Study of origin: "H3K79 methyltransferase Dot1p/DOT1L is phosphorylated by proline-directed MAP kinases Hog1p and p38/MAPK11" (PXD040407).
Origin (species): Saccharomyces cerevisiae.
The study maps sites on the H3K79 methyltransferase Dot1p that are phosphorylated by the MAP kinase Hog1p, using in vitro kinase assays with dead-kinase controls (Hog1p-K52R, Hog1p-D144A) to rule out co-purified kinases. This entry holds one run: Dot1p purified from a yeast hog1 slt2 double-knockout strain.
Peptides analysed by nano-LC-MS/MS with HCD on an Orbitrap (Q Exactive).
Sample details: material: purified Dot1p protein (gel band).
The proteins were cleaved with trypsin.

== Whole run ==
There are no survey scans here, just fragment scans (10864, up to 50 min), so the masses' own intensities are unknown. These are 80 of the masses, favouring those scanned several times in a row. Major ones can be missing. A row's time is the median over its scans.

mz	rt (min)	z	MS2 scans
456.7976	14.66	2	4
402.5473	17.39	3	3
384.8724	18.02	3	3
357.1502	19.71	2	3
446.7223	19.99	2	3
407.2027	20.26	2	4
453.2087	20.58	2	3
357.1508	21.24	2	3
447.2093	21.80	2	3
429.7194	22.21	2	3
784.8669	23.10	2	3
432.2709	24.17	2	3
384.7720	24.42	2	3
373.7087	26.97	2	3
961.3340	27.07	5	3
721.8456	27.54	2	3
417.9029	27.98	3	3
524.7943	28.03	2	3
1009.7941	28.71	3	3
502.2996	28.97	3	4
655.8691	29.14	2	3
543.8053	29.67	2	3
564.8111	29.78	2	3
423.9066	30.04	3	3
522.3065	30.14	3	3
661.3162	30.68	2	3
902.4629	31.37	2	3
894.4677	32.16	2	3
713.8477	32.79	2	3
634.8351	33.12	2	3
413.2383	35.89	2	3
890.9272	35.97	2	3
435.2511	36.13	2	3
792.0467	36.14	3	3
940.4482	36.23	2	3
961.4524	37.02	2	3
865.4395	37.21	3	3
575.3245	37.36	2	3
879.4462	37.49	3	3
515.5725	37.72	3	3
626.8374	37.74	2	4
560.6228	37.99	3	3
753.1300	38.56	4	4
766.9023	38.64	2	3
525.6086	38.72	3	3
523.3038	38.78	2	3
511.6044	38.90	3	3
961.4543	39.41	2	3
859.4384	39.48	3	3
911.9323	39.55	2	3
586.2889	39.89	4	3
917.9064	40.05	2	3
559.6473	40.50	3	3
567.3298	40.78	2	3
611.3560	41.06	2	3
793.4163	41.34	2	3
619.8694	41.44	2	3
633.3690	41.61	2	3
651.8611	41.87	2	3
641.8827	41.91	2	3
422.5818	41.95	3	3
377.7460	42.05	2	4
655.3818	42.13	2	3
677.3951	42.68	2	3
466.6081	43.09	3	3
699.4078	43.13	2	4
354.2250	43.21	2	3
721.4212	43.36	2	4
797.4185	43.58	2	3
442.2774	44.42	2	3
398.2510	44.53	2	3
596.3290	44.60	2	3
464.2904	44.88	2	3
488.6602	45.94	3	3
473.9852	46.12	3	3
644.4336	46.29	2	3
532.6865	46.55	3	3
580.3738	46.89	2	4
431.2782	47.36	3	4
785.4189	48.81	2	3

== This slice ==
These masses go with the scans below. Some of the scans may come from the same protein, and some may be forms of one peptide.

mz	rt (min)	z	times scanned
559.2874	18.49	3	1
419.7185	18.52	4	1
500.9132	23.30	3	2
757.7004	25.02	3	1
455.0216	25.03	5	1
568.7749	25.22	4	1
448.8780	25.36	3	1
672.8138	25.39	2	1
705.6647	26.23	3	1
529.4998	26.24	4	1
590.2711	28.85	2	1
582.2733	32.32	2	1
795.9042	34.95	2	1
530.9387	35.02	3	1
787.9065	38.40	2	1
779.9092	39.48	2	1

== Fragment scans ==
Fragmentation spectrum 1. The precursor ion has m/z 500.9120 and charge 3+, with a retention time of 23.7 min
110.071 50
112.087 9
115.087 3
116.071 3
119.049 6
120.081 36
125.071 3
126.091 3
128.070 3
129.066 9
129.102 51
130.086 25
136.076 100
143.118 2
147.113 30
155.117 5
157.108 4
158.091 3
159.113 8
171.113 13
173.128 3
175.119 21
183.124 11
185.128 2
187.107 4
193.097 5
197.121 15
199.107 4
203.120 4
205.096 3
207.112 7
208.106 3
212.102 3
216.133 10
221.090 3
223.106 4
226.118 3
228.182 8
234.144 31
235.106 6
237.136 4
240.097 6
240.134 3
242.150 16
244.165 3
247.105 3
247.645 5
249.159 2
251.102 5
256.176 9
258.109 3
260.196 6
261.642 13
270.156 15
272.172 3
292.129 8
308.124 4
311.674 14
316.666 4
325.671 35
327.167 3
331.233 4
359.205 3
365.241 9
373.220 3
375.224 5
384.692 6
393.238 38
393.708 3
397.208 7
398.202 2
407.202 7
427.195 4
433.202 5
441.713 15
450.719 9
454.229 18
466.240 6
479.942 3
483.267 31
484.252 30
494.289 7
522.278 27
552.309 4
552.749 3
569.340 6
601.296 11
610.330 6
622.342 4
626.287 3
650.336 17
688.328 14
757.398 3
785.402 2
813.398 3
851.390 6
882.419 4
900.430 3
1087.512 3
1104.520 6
Peaks accounted for:
y1 +K 147.113
y2 +S 234.144
y3 +Y 397.208
y3++ 199.107
y4 +G 454.229
y5 +F 601.296
y6 +S 688.328
y7 +Y 851.390
b2 +RV 256.176
b3 +H 393.238
b3++ 197.121
b4 +E 522.278
b4++ 261.642
b5 +Q 650.336
b5++ 325.671
b6 +Y 813.398
b6++ 407.202
b7 +S 900.430
b7++ 450.719
b9 +FG 1104.520
y1-H2O 129.102
y1-NH3 130.086
y2-H2O 216.133
b2-NH3++ 120.081
b3-H2O 375.224
b5-H2O++ 316.666
b6-H2O++ 398.202
b7-H2O 882.419
b7-H2O++ 441.713
a2 228.182
a3 365.241
a5 622.342
a6 785.402
int(GY-CO) 193.097
int(FG) 205.096
int(SF-CO) 207.112
int(GY) 221.090
int(YS-CO) 223.106
int(SF) 235.106
int(VH) 237.136
int(EQ-H2O) 240.097
int(YS) 251.102
int(EQ) 258.109
int(QY) 292.129
int(GYS) 308.124
imm H 110.071
imm R-NH3 112.087
imm Y 136.076
Top hit: RVHEQYSFGYSK, 99%

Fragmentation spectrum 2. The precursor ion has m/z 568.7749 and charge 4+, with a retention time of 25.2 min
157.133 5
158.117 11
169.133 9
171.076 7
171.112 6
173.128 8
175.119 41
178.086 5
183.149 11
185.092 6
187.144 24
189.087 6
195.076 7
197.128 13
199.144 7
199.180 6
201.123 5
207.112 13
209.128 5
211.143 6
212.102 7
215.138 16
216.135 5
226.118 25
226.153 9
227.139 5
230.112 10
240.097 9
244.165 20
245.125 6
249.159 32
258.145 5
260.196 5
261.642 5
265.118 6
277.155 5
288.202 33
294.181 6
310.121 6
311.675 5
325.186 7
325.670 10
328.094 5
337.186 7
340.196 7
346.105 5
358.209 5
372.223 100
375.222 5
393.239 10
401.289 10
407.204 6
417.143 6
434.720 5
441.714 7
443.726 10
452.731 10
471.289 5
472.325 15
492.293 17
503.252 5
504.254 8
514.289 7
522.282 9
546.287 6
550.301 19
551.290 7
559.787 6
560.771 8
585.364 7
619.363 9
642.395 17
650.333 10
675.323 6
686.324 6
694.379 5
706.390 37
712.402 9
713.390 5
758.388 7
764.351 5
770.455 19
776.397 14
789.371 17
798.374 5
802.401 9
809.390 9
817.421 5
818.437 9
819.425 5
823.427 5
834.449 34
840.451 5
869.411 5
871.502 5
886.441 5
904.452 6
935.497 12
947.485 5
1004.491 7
Peaks accounted for:
y1 +R 175.119
y2 +L 288.202
y3++ +E 209.128
y4 +E 546.287
y5 +E 675.323
y6 +N 789.371
y8 +SK 1004.491
y11++ +FGY 686.324
b3 +RVH 393.239
b4 +E 522.282
b4++ 261.642
b5 +Q 650.333
b5++ 325.670
b6++ +Y 407.204
b3-H2O 375.222
b7-H2O++ 441.714
Top hit: RVHEQYSFGYSKNEEELR picked at isotope +1, 99%

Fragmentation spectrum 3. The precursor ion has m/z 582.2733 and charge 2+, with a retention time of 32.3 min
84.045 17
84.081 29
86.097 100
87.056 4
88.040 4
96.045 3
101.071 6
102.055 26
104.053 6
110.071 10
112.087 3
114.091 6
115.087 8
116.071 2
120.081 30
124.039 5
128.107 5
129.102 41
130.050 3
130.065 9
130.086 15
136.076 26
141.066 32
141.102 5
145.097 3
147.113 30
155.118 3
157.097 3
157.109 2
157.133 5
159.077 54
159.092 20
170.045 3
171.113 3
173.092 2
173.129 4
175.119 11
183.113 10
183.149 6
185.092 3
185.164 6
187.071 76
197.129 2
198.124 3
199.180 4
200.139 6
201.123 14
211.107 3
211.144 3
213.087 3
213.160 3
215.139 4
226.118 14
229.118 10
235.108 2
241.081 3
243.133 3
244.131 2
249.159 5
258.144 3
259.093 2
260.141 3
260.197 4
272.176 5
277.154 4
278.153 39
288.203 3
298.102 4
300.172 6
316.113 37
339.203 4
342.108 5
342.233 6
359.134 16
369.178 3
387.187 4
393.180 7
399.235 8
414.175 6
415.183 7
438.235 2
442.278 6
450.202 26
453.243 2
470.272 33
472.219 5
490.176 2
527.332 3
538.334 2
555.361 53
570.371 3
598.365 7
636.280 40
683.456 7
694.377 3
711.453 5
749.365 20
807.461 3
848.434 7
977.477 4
Peaks accounted for:
y1 +K 147.113
y2 +M 278.153
y3 +D 393.180
y4 +G 450.202
y5 +W 636.280
y6 +I 749.365
y7 +V 848.434
y8 +E 977.477
b2 +GE 187.071
b3 +E 316.113
b4 +V 415.183
y1-H2O 129.102
y1-NH3 130.086
y2-H2O 260.141
b3-H2O 298.102
a2 159.077
a4 387.187
int(VI-CO) 185.164
int(EV-CO) 201.123
int(EV-H2O) 211.107
int(VI) 213.160
int(EV) 229.118
int(EE-H2O) 241.081
int(EE) 259.093
int(IW-CO) 272.176
int(IW) 300.172
int(WGD) 359.134
int(IWGD) 472.219
int(WGDM) 490.176
imm E-H2O 84.045
imm K-NH3 84.081
imm L/I 86.097
imm D 88.040
imm E 102.055
imm M 104.053
imm W 159.092
Top hit: GEEVIWGDMK, 99%

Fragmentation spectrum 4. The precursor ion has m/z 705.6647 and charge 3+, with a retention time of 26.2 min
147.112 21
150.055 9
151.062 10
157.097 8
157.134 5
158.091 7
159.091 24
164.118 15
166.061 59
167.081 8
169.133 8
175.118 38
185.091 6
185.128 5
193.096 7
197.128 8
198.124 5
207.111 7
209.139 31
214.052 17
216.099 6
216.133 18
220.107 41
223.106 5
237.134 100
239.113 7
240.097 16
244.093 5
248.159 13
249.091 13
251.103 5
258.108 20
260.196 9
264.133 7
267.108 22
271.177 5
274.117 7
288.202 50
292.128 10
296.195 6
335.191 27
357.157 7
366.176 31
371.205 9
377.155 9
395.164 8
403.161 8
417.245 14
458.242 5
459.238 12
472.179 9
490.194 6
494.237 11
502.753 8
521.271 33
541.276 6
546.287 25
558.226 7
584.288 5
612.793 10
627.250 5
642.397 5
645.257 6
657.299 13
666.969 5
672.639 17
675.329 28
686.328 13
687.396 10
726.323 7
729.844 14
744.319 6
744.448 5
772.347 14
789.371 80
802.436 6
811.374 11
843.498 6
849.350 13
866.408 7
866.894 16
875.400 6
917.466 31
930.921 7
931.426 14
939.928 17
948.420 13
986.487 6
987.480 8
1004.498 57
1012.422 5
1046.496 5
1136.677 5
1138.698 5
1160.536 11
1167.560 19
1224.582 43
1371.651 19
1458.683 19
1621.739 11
Peaks accounted for:
y1 +R 175.118
y2 +L 288.202
y3 +E 417.245
y4 +E 546.287
y5 +E 675.329
y6 +N 789.371
y7 +K 917.466
y7++ 459.238
y8 +S 1004.498
y8++ 502.753
y9 +Y 1167.560
y9++ 584.288
y10 +G 1224.582
y10++ 612.793
y11 +F 1371.651
y11++ 686.328
y12 +S 1458.683
y12++ 729.844
y13 +Y 1621.739
y13++ 811.374
y14++ +Q 875.400
y15++ +E 939.928
y16+++ +H 672.639
b2 +VH 237.134
b3 +E 366.176
b4 +Q 494.237
b5 +Y 657.299
b8 +SFG 948.420
y1-NH3 158.091
y2-NH3 271.177
y6-NH3 772.347
y8-H2O 986.487
y8-NH3 987.480
y14-NH3++ 866.894
y15-H2O++ 930.921
b6-H2O 726.323
a2 209.139
int(SK-H2O) 198.124
int(NE-CO) 216.099
int(SK) 216.133
int(YS-CO) 223.106
int(HE-CO) 239.113
int(EQ-H2O) 240.097
int(NE) 244.093
int(YS) 251.103
int(EQ) 258.108
int(QY-CO) 264.133
int(HE) 267.108
int(QY) 292.128
int(HEQ-H2O) 377.155
int(HEQ) 395.164
int(HEQY) 558.226
y15-H2O++ 13C 931.426
Top hit: VHEQYSFGYSKNEEELR, 99%

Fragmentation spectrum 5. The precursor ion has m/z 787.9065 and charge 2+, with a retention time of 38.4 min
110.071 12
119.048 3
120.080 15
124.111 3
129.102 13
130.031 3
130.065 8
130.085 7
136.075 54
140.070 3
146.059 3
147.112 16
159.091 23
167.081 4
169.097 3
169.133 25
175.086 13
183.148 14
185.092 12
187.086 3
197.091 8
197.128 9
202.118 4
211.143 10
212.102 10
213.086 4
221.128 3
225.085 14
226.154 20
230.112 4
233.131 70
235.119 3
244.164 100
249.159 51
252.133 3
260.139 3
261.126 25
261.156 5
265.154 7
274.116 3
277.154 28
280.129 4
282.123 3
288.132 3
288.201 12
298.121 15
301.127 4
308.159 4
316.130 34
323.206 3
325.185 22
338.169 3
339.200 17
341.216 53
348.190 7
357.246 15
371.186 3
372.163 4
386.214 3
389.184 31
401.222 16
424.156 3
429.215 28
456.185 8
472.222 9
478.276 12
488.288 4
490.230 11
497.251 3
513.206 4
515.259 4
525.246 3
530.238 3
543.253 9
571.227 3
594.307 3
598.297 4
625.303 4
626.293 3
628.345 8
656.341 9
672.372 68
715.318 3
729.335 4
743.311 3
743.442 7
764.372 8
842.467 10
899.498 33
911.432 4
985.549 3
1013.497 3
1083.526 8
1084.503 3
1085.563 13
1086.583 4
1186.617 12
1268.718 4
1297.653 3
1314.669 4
Peaks accounted for:
y1 +K 147.112
y2 +P 244.164
y3 +L 357.246
y4 +M 488.288
y6 +PS 672.372
y8 +GI 842.467
y9 +G 899.498
y10 +W 1085.563
y11 +T 1186.617
y12 +Q 1314.669
b2 +M(ox)L 261.126
b3 +Q 389.184
b4 +T 490.230
y1-H2O 129.102
y1-NH3 130.085
y2-H2O 226.154
y12-NH3 1297.653
b2-CH4SO 197.128
b3-CH4SO 325.185
b3-NH3 372.163
b4-H2O 472.222
b6-H2O 715.318
a2 233.131
int(PSM-H2O) 298.121
int(WGG) 301.127
int(PSM) 316.130
int(IPSM) 429.215
imm W 159.091
Top hit: M(ox)LQTWGGIPSMLPK, 99%

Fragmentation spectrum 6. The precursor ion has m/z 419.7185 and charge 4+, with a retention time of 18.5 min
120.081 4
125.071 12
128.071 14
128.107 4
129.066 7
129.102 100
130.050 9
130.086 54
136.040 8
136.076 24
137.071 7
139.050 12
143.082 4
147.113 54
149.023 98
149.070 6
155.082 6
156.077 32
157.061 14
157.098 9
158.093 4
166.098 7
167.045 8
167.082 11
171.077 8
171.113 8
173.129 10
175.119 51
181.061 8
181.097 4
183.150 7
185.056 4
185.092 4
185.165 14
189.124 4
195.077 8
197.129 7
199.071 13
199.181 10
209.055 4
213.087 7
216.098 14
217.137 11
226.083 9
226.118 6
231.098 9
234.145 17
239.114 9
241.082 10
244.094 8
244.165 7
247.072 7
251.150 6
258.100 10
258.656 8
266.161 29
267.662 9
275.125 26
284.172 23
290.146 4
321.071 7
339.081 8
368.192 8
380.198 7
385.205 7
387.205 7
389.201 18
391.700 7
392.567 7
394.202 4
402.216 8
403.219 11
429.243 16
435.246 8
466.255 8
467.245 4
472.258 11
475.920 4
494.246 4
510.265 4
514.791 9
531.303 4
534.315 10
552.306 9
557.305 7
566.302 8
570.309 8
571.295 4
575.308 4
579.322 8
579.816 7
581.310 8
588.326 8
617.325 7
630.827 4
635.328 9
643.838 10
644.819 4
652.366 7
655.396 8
Peaks accounted for:
y1 +K 147.113
y2 +H 284.172
y4 +LH 534.315
y4++ 267.662
y6++ +NE 389.201
y8++ +RK 531.303
y10++ +EL 652.366
y10+++ 435.246
b2 +NE 244.094
y1-H2O 129.102
y1-NH3 130.086
y2-H2O 266.161
y3-H2O 403.219
y6-H2O++ 380.198
b2-H2O 226.083
a2 216.098
Top hit: NEEELRKNELHHK, 99%

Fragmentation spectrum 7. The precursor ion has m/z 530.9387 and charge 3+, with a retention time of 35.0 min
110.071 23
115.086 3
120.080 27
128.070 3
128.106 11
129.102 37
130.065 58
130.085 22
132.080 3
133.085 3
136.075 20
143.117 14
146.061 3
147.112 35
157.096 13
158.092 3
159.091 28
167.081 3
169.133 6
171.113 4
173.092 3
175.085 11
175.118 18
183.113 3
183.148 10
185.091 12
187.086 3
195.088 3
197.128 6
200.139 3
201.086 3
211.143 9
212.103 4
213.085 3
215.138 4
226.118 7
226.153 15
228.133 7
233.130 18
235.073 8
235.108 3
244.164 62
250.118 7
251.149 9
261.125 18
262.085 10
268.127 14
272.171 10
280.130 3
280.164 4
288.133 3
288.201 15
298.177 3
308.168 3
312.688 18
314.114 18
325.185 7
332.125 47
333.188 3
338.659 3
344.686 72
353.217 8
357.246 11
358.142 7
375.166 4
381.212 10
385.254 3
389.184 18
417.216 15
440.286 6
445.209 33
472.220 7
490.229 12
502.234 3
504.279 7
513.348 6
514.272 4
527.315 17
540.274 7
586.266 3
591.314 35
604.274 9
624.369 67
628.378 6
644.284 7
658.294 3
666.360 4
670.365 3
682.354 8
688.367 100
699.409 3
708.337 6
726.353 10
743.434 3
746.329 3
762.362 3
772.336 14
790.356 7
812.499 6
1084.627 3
Against scan 5, this peptide measures about 16.00 Da heavier. The peaks in common include scan 5's b2, b3, b4, y1, y2 and y3. Shifted by that mass: that scan's y4 to 504.279, y6 to 688.367.
Peaks accounted for:
y1 +K 147.112
y2 +P 244.164
y3 +L 357.246
y4 +M(ox) 504.279
y5 +S 591.314
y6 +P 688.367
y6++ 344.686
b2 +M(ox)L 261.125
b3 +Q 389.184
b4 +T 490.229
b7 +WGG 790.356
y1-H2O 129.102
y1-NH3 130.085
y2-H2O 226.153
y4-CH4SO 440.286
y5-CH4SO 527.315
y6-CH4SO 624.369
y6-CH4SO++ 312.688
b2-CH4SO 197.128
b3-CH4SO 325.185
b4-H2O 472.220
b5-H2O 658.294
b7-CH4SO 726.353
b7-H2O 772.336
a2 233.130
int(GGI) 228.133
int(IPS-H2O) 280.164
int(IPS) 298.177
int(PSM(ox)-H2O) 314.114
int(PSM(ox)) 332.125
int(IPSM(ox)) 445.209
imm W 159.091
Top hit: M(ox)LQTWGGIPSM(ox)LPK, 99%

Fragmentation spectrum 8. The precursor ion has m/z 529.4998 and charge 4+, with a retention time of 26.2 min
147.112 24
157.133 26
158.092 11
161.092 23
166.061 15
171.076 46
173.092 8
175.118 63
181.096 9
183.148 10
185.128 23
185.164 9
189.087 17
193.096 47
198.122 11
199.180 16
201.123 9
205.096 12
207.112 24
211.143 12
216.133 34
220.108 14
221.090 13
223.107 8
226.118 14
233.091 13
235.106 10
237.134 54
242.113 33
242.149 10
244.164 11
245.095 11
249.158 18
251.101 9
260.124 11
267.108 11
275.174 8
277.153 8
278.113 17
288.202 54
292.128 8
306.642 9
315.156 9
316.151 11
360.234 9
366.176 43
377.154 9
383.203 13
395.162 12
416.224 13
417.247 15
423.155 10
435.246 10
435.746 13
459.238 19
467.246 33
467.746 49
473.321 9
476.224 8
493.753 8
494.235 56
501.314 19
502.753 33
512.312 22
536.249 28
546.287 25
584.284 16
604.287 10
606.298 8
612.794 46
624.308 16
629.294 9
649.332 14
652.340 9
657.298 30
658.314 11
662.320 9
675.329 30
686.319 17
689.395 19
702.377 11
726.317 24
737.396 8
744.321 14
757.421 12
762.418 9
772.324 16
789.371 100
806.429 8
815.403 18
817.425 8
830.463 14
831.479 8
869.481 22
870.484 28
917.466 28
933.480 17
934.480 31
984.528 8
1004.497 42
The same neutral mass as scan 4, at another charge and at about the same time. Shared peaks include that scan's y5, y6, y7, y7++, y8, y8++, y9++ and y10++.
Peaks accounted for:
y1 +R 175.118
y2 +L 288.202
y3 +E 417.247
y4 +E 546.287
y5 +E 675.329
y6 +N 789.371
y7 +K 917.466
y7++ 459.238
y8 +S 1004.497
y8++ 502.753
y9++ +Y 584.284
y10++ +G 612.794
b2 +VH 237.134
b3 +E 366.176
b4 +Q 494.235
b5 +Y 657.298
y1-NH3 158.092
y8-H2O++ 493.753
y10-NH3++ 604.287
b4-H2O 476.224
b6-H2O 726.317
int(SFG) 292.128
Top hit: VHEQYSFGYSKNEEELR, 99%

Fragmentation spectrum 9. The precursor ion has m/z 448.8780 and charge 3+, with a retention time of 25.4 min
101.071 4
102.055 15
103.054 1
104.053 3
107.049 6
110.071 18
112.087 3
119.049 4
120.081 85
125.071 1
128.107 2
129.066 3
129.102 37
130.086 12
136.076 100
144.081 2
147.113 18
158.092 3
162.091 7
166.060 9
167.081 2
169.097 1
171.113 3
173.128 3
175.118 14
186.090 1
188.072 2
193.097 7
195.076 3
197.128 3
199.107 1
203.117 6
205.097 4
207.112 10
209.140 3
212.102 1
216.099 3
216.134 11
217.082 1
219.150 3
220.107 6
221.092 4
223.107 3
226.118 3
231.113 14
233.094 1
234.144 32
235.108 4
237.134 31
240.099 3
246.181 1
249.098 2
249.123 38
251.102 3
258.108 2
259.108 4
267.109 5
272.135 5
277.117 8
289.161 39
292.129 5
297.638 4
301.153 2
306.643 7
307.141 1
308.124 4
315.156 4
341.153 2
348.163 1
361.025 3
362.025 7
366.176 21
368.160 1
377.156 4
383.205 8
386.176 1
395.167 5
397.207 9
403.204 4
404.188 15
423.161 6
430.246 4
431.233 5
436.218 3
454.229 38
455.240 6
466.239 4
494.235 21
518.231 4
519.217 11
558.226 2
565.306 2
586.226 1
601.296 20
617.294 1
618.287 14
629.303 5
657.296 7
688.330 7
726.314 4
Compared with scan 1, the neutral mass is about 156.10 Da lighter. Recurring here: that scan's y1, y2, y3, y3++, y4, y5 and y6. Moved by the same mass: that scan's b3 to 237.134 (b2 here), b4 to 366.176 (b3 here), b5 to 494.235 (b4 here), b6 to 657.296 (b5 here).
Peaks accounted for:
y1 +K 147.113
y2 +S 234.144
y3 +Y 397.207
y3++ 199.107
y4 +G 454.229
y5 +F 601.296
y5++ 301.153
y6 +S 688.330
b2 +VH 237.134
b3 +E 366.176
b4 +Q 494.235
b5 +Y 657.296
y1-H2O 129.102
y1-NH3 130.086
y2-H2O 216.134
y4-H2O 436.218
b3-H2O 348.163
b6-H2O 726.314
a2 209.140
a4 466.239
a5 629.303
int(GY-CO) 193.097
int(FG) 205.097
int(SF-CO) 207.112
int(GY) 221.092
int(YS-CO) 223.107
int(YS-H2O) 233.094
int(SF) 235.108
int(EQ-H2O) 240.099
int(HE-H2O) 249.098
int(YS) 251.102
int(EQ) 258.108
int(HE) 267.109
int(QY) 292.129
int(GYS) 308.124
int(FGY) 368.160
int(HEQ-H2O) 377.156
int(HEQ) 395.167
int(HEQY) 558.226
imm Q 101.071
imm E 102.055
imm H 110.071
imm F 120.081
imm Y 136.076
Top hit: VHEQYSFGYSK, 99%

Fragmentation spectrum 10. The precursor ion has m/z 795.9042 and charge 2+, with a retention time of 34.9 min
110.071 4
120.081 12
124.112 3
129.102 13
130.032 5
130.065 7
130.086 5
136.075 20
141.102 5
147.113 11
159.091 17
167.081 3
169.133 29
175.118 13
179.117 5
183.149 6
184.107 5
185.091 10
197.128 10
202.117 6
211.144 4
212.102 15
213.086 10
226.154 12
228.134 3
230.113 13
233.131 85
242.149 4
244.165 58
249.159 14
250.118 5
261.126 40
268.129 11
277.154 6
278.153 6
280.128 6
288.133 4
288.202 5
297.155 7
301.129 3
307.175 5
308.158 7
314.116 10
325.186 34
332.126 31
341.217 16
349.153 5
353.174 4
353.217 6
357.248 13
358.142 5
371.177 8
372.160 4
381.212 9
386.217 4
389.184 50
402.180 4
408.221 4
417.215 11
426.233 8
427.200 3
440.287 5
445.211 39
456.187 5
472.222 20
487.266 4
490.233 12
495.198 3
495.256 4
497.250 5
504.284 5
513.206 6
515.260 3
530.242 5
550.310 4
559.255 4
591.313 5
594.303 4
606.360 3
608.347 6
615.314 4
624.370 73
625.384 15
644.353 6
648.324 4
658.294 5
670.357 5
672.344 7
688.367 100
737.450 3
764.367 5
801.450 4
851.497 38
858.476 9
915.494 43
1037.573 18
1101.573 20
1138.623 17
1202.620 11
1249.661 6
The same neutral mass as scan 7, at another charge and at about the same time. Recurring here: scan 7's b3, b4, y1, y2, y3, y4, y5 and y6.
Peaks accounted for:
y1 +K 147.113
y2 +P 244.165
y3 +L 357.248
y4 +M(ox) 504.284
y5 +S 591.313
y6 +P 688.367
y7 +I 801.450
y8 +G 858.476
y9 +G 915.494
y10 +W 1101.573
y11 +T 1202.620
b2 +M(ox)L 261.126
b3 +Q 389.184
b4 +T 490.233
y1-H2O 129.102
y1-NH3 130.086
y2-H2O 226.154
y4-CH4SO 440.287
y6-CH4SO 624.370
y6-H2O 670.357
y7-CH4SO 737.450
y9-CH4SO 851.497
y10-CH4SO 1037.573
y11-CH4SO 1138.623
b2-CH4SO 197.128
b3-CH4SO 325.186
b3-H2O 371.177
b3-NH3 372.160
b4-CH4SO 426.233
b4-H2O 472.222
b5-H2O 658.294
a2 233.131
int(PS-H2O) 167.081
int(IP-CO) 183.149
int(PS) 185.091
int(QT-CO) 202.117
int(IP) 211.144
int(QT-H2O) 212.102
int(GGI) 228.134
int(QT) 230.113
int(LQ) 242.149
int(TW) 288.133
int(WGG) 301.129
int(PSM(ox)-H2O) 314.116
int(PSM(ox)) 332.126
int(IPSM(ox)) 445.211
imm W 159.091
Top hit: M(ox)LQTWGGIPSM(ox)LPK, 99%

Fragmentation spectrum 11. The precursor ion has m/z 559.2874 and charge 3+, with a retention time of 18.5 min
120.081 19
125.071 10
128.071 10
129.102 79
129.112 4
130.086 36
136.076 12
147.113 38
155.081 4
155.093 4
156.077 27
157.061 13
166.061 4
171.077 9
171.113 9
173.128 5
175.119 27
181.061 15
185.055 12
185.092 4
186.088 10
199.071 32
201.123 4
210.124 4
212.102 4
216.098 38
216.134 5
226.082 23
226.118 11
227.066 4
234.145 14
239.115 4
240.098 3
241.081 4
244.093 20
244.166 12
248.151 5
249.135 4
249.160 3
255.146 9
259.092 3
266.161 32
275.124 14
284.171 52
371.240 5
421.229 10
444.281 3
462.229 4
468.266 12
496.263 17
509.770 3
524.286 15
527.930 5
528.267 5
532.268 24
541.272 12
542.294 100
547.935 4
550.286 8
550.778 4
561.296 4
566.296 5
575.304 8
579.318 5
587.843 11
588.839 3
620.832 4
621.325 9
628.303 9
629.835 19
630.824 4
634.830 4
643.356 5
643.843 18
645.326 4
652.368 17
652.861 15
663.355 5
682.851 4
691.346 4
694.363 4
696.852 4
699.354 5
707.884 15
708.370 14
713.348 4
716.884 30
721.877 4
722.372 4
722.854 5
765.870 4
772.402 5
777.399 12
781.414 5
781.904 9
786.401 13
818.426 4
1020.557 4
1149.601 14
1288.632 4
Same neutral mass as scan 6, at another charge and at about the same time. Shared peaks include scan 6's b2, y1, y2 and y10++.
Peaks accounted for:
y1 +K 147.113
y2 +H 284.171
y3 +H 421.229
y5 +EL 663.355
y6 +N 777.399
y9++ +LRK 587.843
y10++ +E 652.368
y11++ +E 716.884
y12++ +E 781.414
b2 +NE 244.093
b11++ 696.852
y1-H2O 129.102
y1-NH3 130.086
y2-H2O 266.161
y10-H2O++ 643.356
y10-NH3++ 643.843
y11-H2O++ 707.884
y11-NH3++ 708.370
y12-H2O++ 772.402
b2-H2O 226.082
b2-NH3 227.066
a2 216.098
imm R 129.112
Top hit: NEEELRKNELHHK, 99%

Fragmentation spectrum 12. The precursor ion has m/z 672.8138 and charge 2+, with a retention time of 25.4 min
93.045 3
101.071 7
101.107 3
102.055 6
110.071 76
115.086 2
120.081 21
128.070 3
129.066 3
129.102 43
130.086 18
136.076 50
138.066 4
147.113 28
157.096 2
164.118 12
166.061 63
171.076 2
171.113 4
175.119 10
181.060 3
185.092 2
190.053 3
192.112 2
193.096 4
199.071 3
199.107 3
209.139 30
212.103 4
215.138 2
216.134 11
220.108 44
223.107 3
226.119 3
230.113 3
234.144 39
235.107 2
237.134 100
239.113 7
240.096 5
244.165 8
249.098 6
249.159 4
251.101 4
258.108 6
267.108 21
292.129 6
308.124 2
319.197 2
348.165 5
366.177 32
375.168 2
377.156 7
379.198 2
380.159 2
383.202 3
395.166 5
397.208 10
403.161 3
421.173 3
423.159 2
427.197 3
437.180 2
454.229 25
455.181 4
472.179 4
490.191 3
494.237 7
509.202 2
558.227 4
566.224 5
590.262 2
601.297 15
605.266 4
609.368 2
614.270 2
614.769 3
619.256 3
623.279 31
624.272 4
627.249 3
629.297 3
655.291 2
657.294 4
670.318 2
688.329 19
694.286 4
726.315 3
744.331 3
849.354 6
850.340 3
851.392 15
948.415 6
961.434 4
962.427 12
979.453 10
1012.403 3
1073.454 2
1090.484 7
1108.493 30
Same neutral mass as scan 9, in a different charge state and at about the same time. Recurring here: scan 9's b4, b5, y1, y2, y3, y4, y5 and y6.
Peaks accounted for:
y1 +K 147.113
y2 +S 234.144
y3 +Y 397.208
y4 +G 454.229
y5 +F 601.297
y6 +S 688.329
y7 +Y 851.392
y8 +Q 979.453
y9 +E 1108.493
y10++ +H 623.279
b2 +VH 237.134
b3 +E 366.177
b4 +Q 494.237
b5 +Y 657.294
b6 +S 744.331
b8 +FG 948.415
y1-H2O 129.102
y1-NH3 130.086
y2-H2O 216.134
y3-H2O 379.198
y6-H2O 670.318
y8-H2O 961.434
y8-NH3 962.427
y9-H2O 1090.484
y10-H2O++ 614.270
y10-NH3++ 614.769
b3-H2O 348.165
b6-H2O 726.315
a2 209.139
int(YS-CO) 223.107
int(EQ-CO) 230.113
int(SF) 235.107
int(HE-CO) 239.113
int(EQ-H2O) 240.096
int(HE-H2O) 249.098
int(YS) 251.101
int(EQ) 258.108
int(HE) 267.108
int(QY) 292.129
int(GYS) 308.124
int(HEQ-H2O) 377.156
int(HEQ) 395.166
int(EQY-H2O) 403.161
int(EQY) 421.173
int(HEQY) 558.227
imm Q 101.071
imm K 101.107
imm E 102.055
imm H 110.071
imm F 120.081
imm Y 136.076
Top hit: VHEQYSFGYSK, 99%

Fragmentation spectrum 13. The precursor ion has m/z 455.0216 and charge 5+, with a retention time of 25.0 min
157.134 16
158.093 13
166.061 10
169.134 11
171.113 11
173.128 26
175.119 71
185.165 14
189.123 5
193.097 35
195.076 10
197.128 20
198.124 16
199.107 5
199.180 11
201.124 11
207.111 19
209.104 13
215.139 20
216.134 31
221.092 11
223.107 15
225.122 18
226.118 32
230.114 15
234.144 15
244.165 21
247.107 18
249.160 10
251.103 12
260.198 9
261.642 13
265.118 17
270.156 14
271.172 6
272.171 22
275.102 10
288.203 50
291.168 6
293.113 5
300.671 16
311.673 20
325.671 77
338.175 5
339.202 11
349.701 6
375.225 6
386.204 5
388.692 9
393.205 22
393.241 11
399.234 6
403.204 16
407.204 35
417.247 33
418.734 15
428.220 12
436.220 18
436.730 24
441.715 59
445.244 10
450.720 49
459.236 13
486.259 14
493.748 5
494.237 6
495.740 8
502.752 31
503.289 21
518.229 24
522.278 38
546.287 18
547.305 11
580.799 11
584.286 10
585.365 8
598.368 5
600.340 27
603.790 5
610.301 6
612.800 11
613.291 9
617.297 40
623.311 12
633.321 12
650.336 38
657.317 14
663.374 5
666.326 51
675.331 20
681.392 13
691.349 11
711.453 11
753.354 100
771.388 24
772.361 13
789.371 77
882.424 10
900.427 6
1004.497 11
Against scan 4, this peptide measures about 156.10 Da heavier. Recurring here: scan 4's y4, y5, y6, y7++, y8, y8++, y9++ and y10++. Moved by the same mass: scan 4's b2 to 393.241 (b3 here), b3 to 522.278 (b4 here), b4 to 650.336 (b5 here).
Peaks accounted for:
y1 +R 175.119
y2 +L 288.203
y3 +E 417.247
y4 +E 546.287
y5 +E 675.331
y6 +N 789.371
y7++ +K 459.236
y8 +S 1004.497
y8++ 502.752
y9++ +Y 584.286
y10++ +G 612.800
b3 +RVH 393.241
b4 +E 522.278
b4++ 261.642
b5 +Q 650.336
b5++ 325.671
b6++ +Y 407.204
b7 +S 900.427
b7++ 450.720
y1-NH3 158.093
y2-NH3 271.172
y3-H2O 399.234
y5-H2O 657.317
y8-H2O++ 493.748
y8-NH3++ 494.237
y10-H2O++ 603.790
b3-H2O 375.225
b7-H2O 882.424
b7-H2O++ 441.715
int(GY-CO) 193.097
int(SK-H2O) 198.124
int(SK) 216.134
int(GY) 221.092
int(YS-CO) 223.107
int(YS) 251.103
int(GYSK) 436.220
Top hit: RVHEQYSFGYSKNEEELR, 99%

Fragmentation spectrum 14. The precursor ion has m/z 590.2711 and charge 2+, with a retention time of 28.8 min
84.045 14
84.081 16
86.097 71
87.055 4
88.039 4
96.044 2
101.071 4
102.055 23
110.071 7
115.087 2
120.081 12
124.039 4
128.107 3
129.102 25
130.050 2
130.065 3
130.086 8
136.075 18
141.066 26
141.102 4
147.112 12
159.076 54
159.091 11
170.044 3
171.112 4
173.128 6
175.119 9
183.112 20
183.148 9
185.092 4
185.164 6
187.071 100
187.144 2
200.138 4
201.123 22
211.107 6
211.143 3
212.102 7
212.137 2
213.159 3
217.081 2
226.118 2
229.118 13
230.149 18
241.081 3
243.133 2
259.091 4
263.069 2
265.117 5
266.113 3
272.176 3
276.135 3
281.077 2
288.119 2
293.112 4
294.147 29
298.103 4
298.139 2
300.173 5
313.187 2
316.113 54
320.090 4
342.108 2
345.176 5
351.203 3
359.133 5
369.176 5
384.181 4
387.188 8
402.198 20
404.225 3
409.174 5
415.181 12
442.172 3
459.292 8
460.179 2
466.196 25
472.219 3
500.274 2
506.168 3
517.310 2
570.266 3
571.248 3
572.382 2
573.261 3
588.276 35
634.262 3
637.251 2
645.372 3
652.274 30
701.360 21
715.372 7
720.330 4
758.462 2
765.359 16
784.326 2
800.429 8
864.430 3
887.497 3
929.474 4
Against scan 3, the neutral mass is about 16.00 Da heavier. Shared peaks include that scan's b2, b3, b4 and y1. Shifted by that mass: scan 3's y2 to 294.147, y3 to 409.174, y4 to 466.196, y5 to 652.274, y6 to 765.359.
Peaks accounted for:
y1 +K 147.112
y2 +M(ox) 294.147
y3 +D 409.174
y4 +G 466.196
y5 +W 652.274
y6 +I 765.359
y7 +V 864.430
b2 +GE 187.071
b3 +E 316.113
b4 +V 415.181
y1-H2O 129.102
y1-NH3 130.086
y2-CH4SO 230.149
y2-H2O 276.135
y3-CH4SO 345.176
y4-CH4SO 402.198
y5-CH4SO 588.276
y5-H2O 634.262
y6-CH4SO 701.360
y7-CH4SO 800.429
y8-CH4SO 929.474
b3-H2O 298.103
a2 159.076
a3 288.119
a4 387.188
int(VI-CO) 185.164
int(EV-CO) 201.123
int(EV-H2O) 211.107
int(VI) 213.159
int(EV) 229.118
int(EE-H2O) 241.081
int(EE) 259.091
int(DM(ox)) 263.069
int(IW-CO) 272.176
int(IW) 300.173
int(GDM(ox)) 320.090
int(WGD) 359.133
int(IWGD) 472.219
int(WGDM(ox)) 506.168
imm E-H2O 84.045
imm K-NH3 84.081
imm L/I 86.097
imm D 88.039
imm E 102.055
imm W 159.091
Top hit: GEEVIWGDM(ox)K, 99%

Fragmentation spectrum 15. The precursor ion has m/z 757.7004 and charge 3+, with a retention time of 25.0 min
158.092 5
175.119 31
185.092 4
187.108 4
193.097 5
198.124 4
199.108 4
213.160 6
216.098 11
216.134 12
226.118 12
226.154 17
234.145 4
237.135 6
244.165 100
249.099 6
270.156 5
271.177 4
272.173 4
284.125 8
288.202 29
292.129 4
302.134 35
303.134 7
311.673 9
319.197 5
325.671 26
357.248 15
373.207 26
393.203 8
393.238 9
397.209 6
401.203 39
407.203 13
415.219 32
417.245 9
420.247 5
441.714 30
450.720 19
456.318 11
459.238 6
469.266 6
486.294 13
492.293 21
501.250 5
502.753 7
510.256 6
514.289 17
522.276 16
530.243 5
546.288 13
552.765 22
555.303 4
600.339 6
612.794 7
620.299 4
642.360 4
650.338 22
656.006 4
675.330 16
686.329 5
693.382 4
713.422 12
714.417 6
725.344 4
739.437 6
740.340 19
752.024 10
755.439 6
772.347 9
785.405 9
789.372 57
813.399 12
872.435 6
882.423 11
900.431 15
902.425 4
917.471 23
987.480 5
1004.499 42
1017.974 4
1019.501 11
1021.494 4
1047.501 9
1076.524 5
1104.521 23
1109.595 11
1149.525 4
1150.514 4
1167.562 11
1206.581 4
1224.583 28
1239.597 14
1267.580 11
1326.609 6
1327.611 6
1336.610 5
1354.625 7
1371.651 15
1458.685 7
The same neutral mass as scan 13, in a different charge state and at about the same time. Recurring here: scan 13's y3, y4, y5, y6, y7++, y8, y8++ and y10++.
Peaks accounted for:
y1 +R 175.119
y2 +L 288.202
y3 +E 417.245
y4 +E 546.288
y5 +E 675.330
y6 +N 789.372
y7 +K 917.471
y7++ 459.238
y8 +S 1004.499
y8++ 502.753
y9 +Y 1167.562
y10 +G 1224.583
y10++ 612.794
y11 +F 1371.651
y11++ 686.329
y12 +S 1458.685
b3 +RVH 393.238
b4 +E 522.276
b5 +Q 650.338
b5++ 325.671
b6 +Y 813.399
b6++ 407.203
b7 +S 900.431
b7++ 450.720
b8 +F 1047.501
b9 +G 1104.521
b9++ 552.765
b10 +Y 1267.580
b11 +S 1354.625
y1-NH3 158.092
y2-NH3 271.177
y6-NH3 772.347
y8-NH3 987.480
y10-H2O 1206.581
b7-H2O 882.423
b7-H2O++ 441.714
b11-H2O 1336.610
a6 785.405
a7 872.435
a8 1019.501
a9 1076.524
a10 1239.597
precursor-NH3+++ 752.024
int(SK-H2O) 198.124
int(SK) 216.134
int(VH) 237.135
int(QY) 292.129
Top hit: RVHEQYSFGYSKNEEELR, 99%

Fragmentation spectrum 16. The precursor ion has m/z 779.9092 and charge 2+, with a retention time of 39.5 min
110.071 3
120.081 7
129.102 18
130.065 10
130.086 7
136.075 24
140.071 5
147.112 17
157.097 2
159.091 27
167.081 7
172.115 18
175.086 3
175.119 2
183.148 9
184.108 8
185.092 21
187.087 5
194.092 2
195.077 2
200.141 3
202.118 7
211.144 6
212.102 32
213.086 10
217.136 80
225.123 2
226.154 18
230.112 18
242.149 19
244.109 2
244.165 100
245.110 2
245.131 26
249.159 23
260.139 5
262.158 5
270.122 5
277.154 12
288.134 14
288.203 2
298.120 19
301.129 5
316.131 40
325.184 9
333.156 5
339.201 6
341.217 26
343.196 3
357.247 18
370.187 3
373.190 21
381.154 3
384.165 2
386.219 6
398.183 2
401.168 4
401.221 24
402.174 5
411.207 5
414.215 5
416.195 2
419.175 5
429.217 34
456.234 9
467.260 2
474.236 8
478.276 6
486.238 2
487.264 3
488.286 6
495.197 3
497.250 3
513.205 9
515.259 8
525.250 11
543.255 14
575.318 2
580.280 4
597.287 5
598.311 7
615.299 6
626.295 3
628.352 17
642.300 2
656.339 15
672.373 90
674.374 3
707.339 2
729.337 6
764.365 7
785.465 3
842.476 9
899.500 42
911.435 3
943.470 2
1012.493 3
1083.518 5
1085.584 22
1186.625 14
Compared with scan 5, the neutral mass is about 15.99 Da lighter. The peaks in common include scan 5's y2, y3, y4, y6, y8, y9, y10 and y11. Moved by the same mass: that scan's b2 to 245.131, b3 to 373.190, b4 to 474.236.
Peaks accounted for:
y1 +K 147.112
y2 +P 244.165
y3 +L 357.247
y4 +M 488.286
y5 +S 575.318
y6 +P 672.373
y8 +GI 842.476
y9 +G 899.500
y10 +W 1085.584
y11 +T 1186.625
b2 +ML 245.131
b3 +Q 373.190
b4 +T 474.236
y1-H2O 129.102
y1-NH3 130.086
y2-H2O 226.154
b5-H2O 642.300
a2 217.136
int(PS-CO) 157.097
int(PS-H2O) 167.081
int(IP-CO) 183.148
int(PS) 185.092
int(QT-CO) 202.118
int(IP) 211.144
int(QT-H2O) 212.102
int(QT) 230.112
int(LQ) 242.149
int(WG) 244.109
int(TW-CO) 260.139
int(TW-H2O) 270.122
int(TW) 288.134
int(PSM-H2O) 298.120
int(WGG) 301.129
int(PSM) 316.131
int(GGIP) 325.184
int(LQT) 343.196
int(TWGG) 402.174
int(WGGI) 414.215
int(IPSM) 429.217
imm W 159.091
Top hit: MLQTWGGIPSMLPK, 99%

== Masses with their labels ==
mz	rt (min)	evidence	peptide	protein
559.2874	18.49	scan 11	NEEELRKNELHHK	LRO1
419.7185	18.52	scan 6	NEEELRKNELHHK	LRO1
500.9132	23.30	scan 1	RVHEQYSFGYSK	LRO1
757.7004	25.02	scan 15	RVHEQYSFGYSKNEEELR	LRO1
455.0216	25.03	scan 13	RVHEQYSFGYSKNEEELR	LRO1
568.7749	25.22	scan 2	RVHEQYSFGYSKNEEELR picked at isotope +1	LRO1
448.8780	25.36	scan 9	VHEQYSFGYSK	LRO1
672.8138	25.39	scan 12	VHEQYSFGYSK	LRO1
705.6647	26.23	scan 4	VHEQYSFGYSKNEEELR	LRO1
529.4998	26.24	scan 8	VHEQYSFGYSKNEEELR	LRO1
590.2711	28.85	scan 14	GEEVIWGDM(ox)K	LRO1
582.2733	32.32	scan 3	GEEVIWGDMK	LRO1
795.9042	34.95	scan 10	M(ox)LQTWGGIPSM(ox)LPK	LRO1
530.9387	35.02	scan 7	M(ox)LQTWGGIPSM(ox)LPK	LRO1
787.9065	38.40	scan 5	M(ox)LQTWGGIPSMLPK	LRO1
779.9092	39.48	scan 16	MLQTWGGIPSMLPK	LRO1

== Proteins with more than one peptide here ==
- Scans 1, 2, 3, 4, 5, 6, 7, 8, 9, 10, 11, 12, 13, 14, 15 and 16: 7 peptides of Phospholipid:diacylglycerol acyltransferase (LRO1, P40345). These scans cover residues 407-430 and 482-506 of its 661 residues.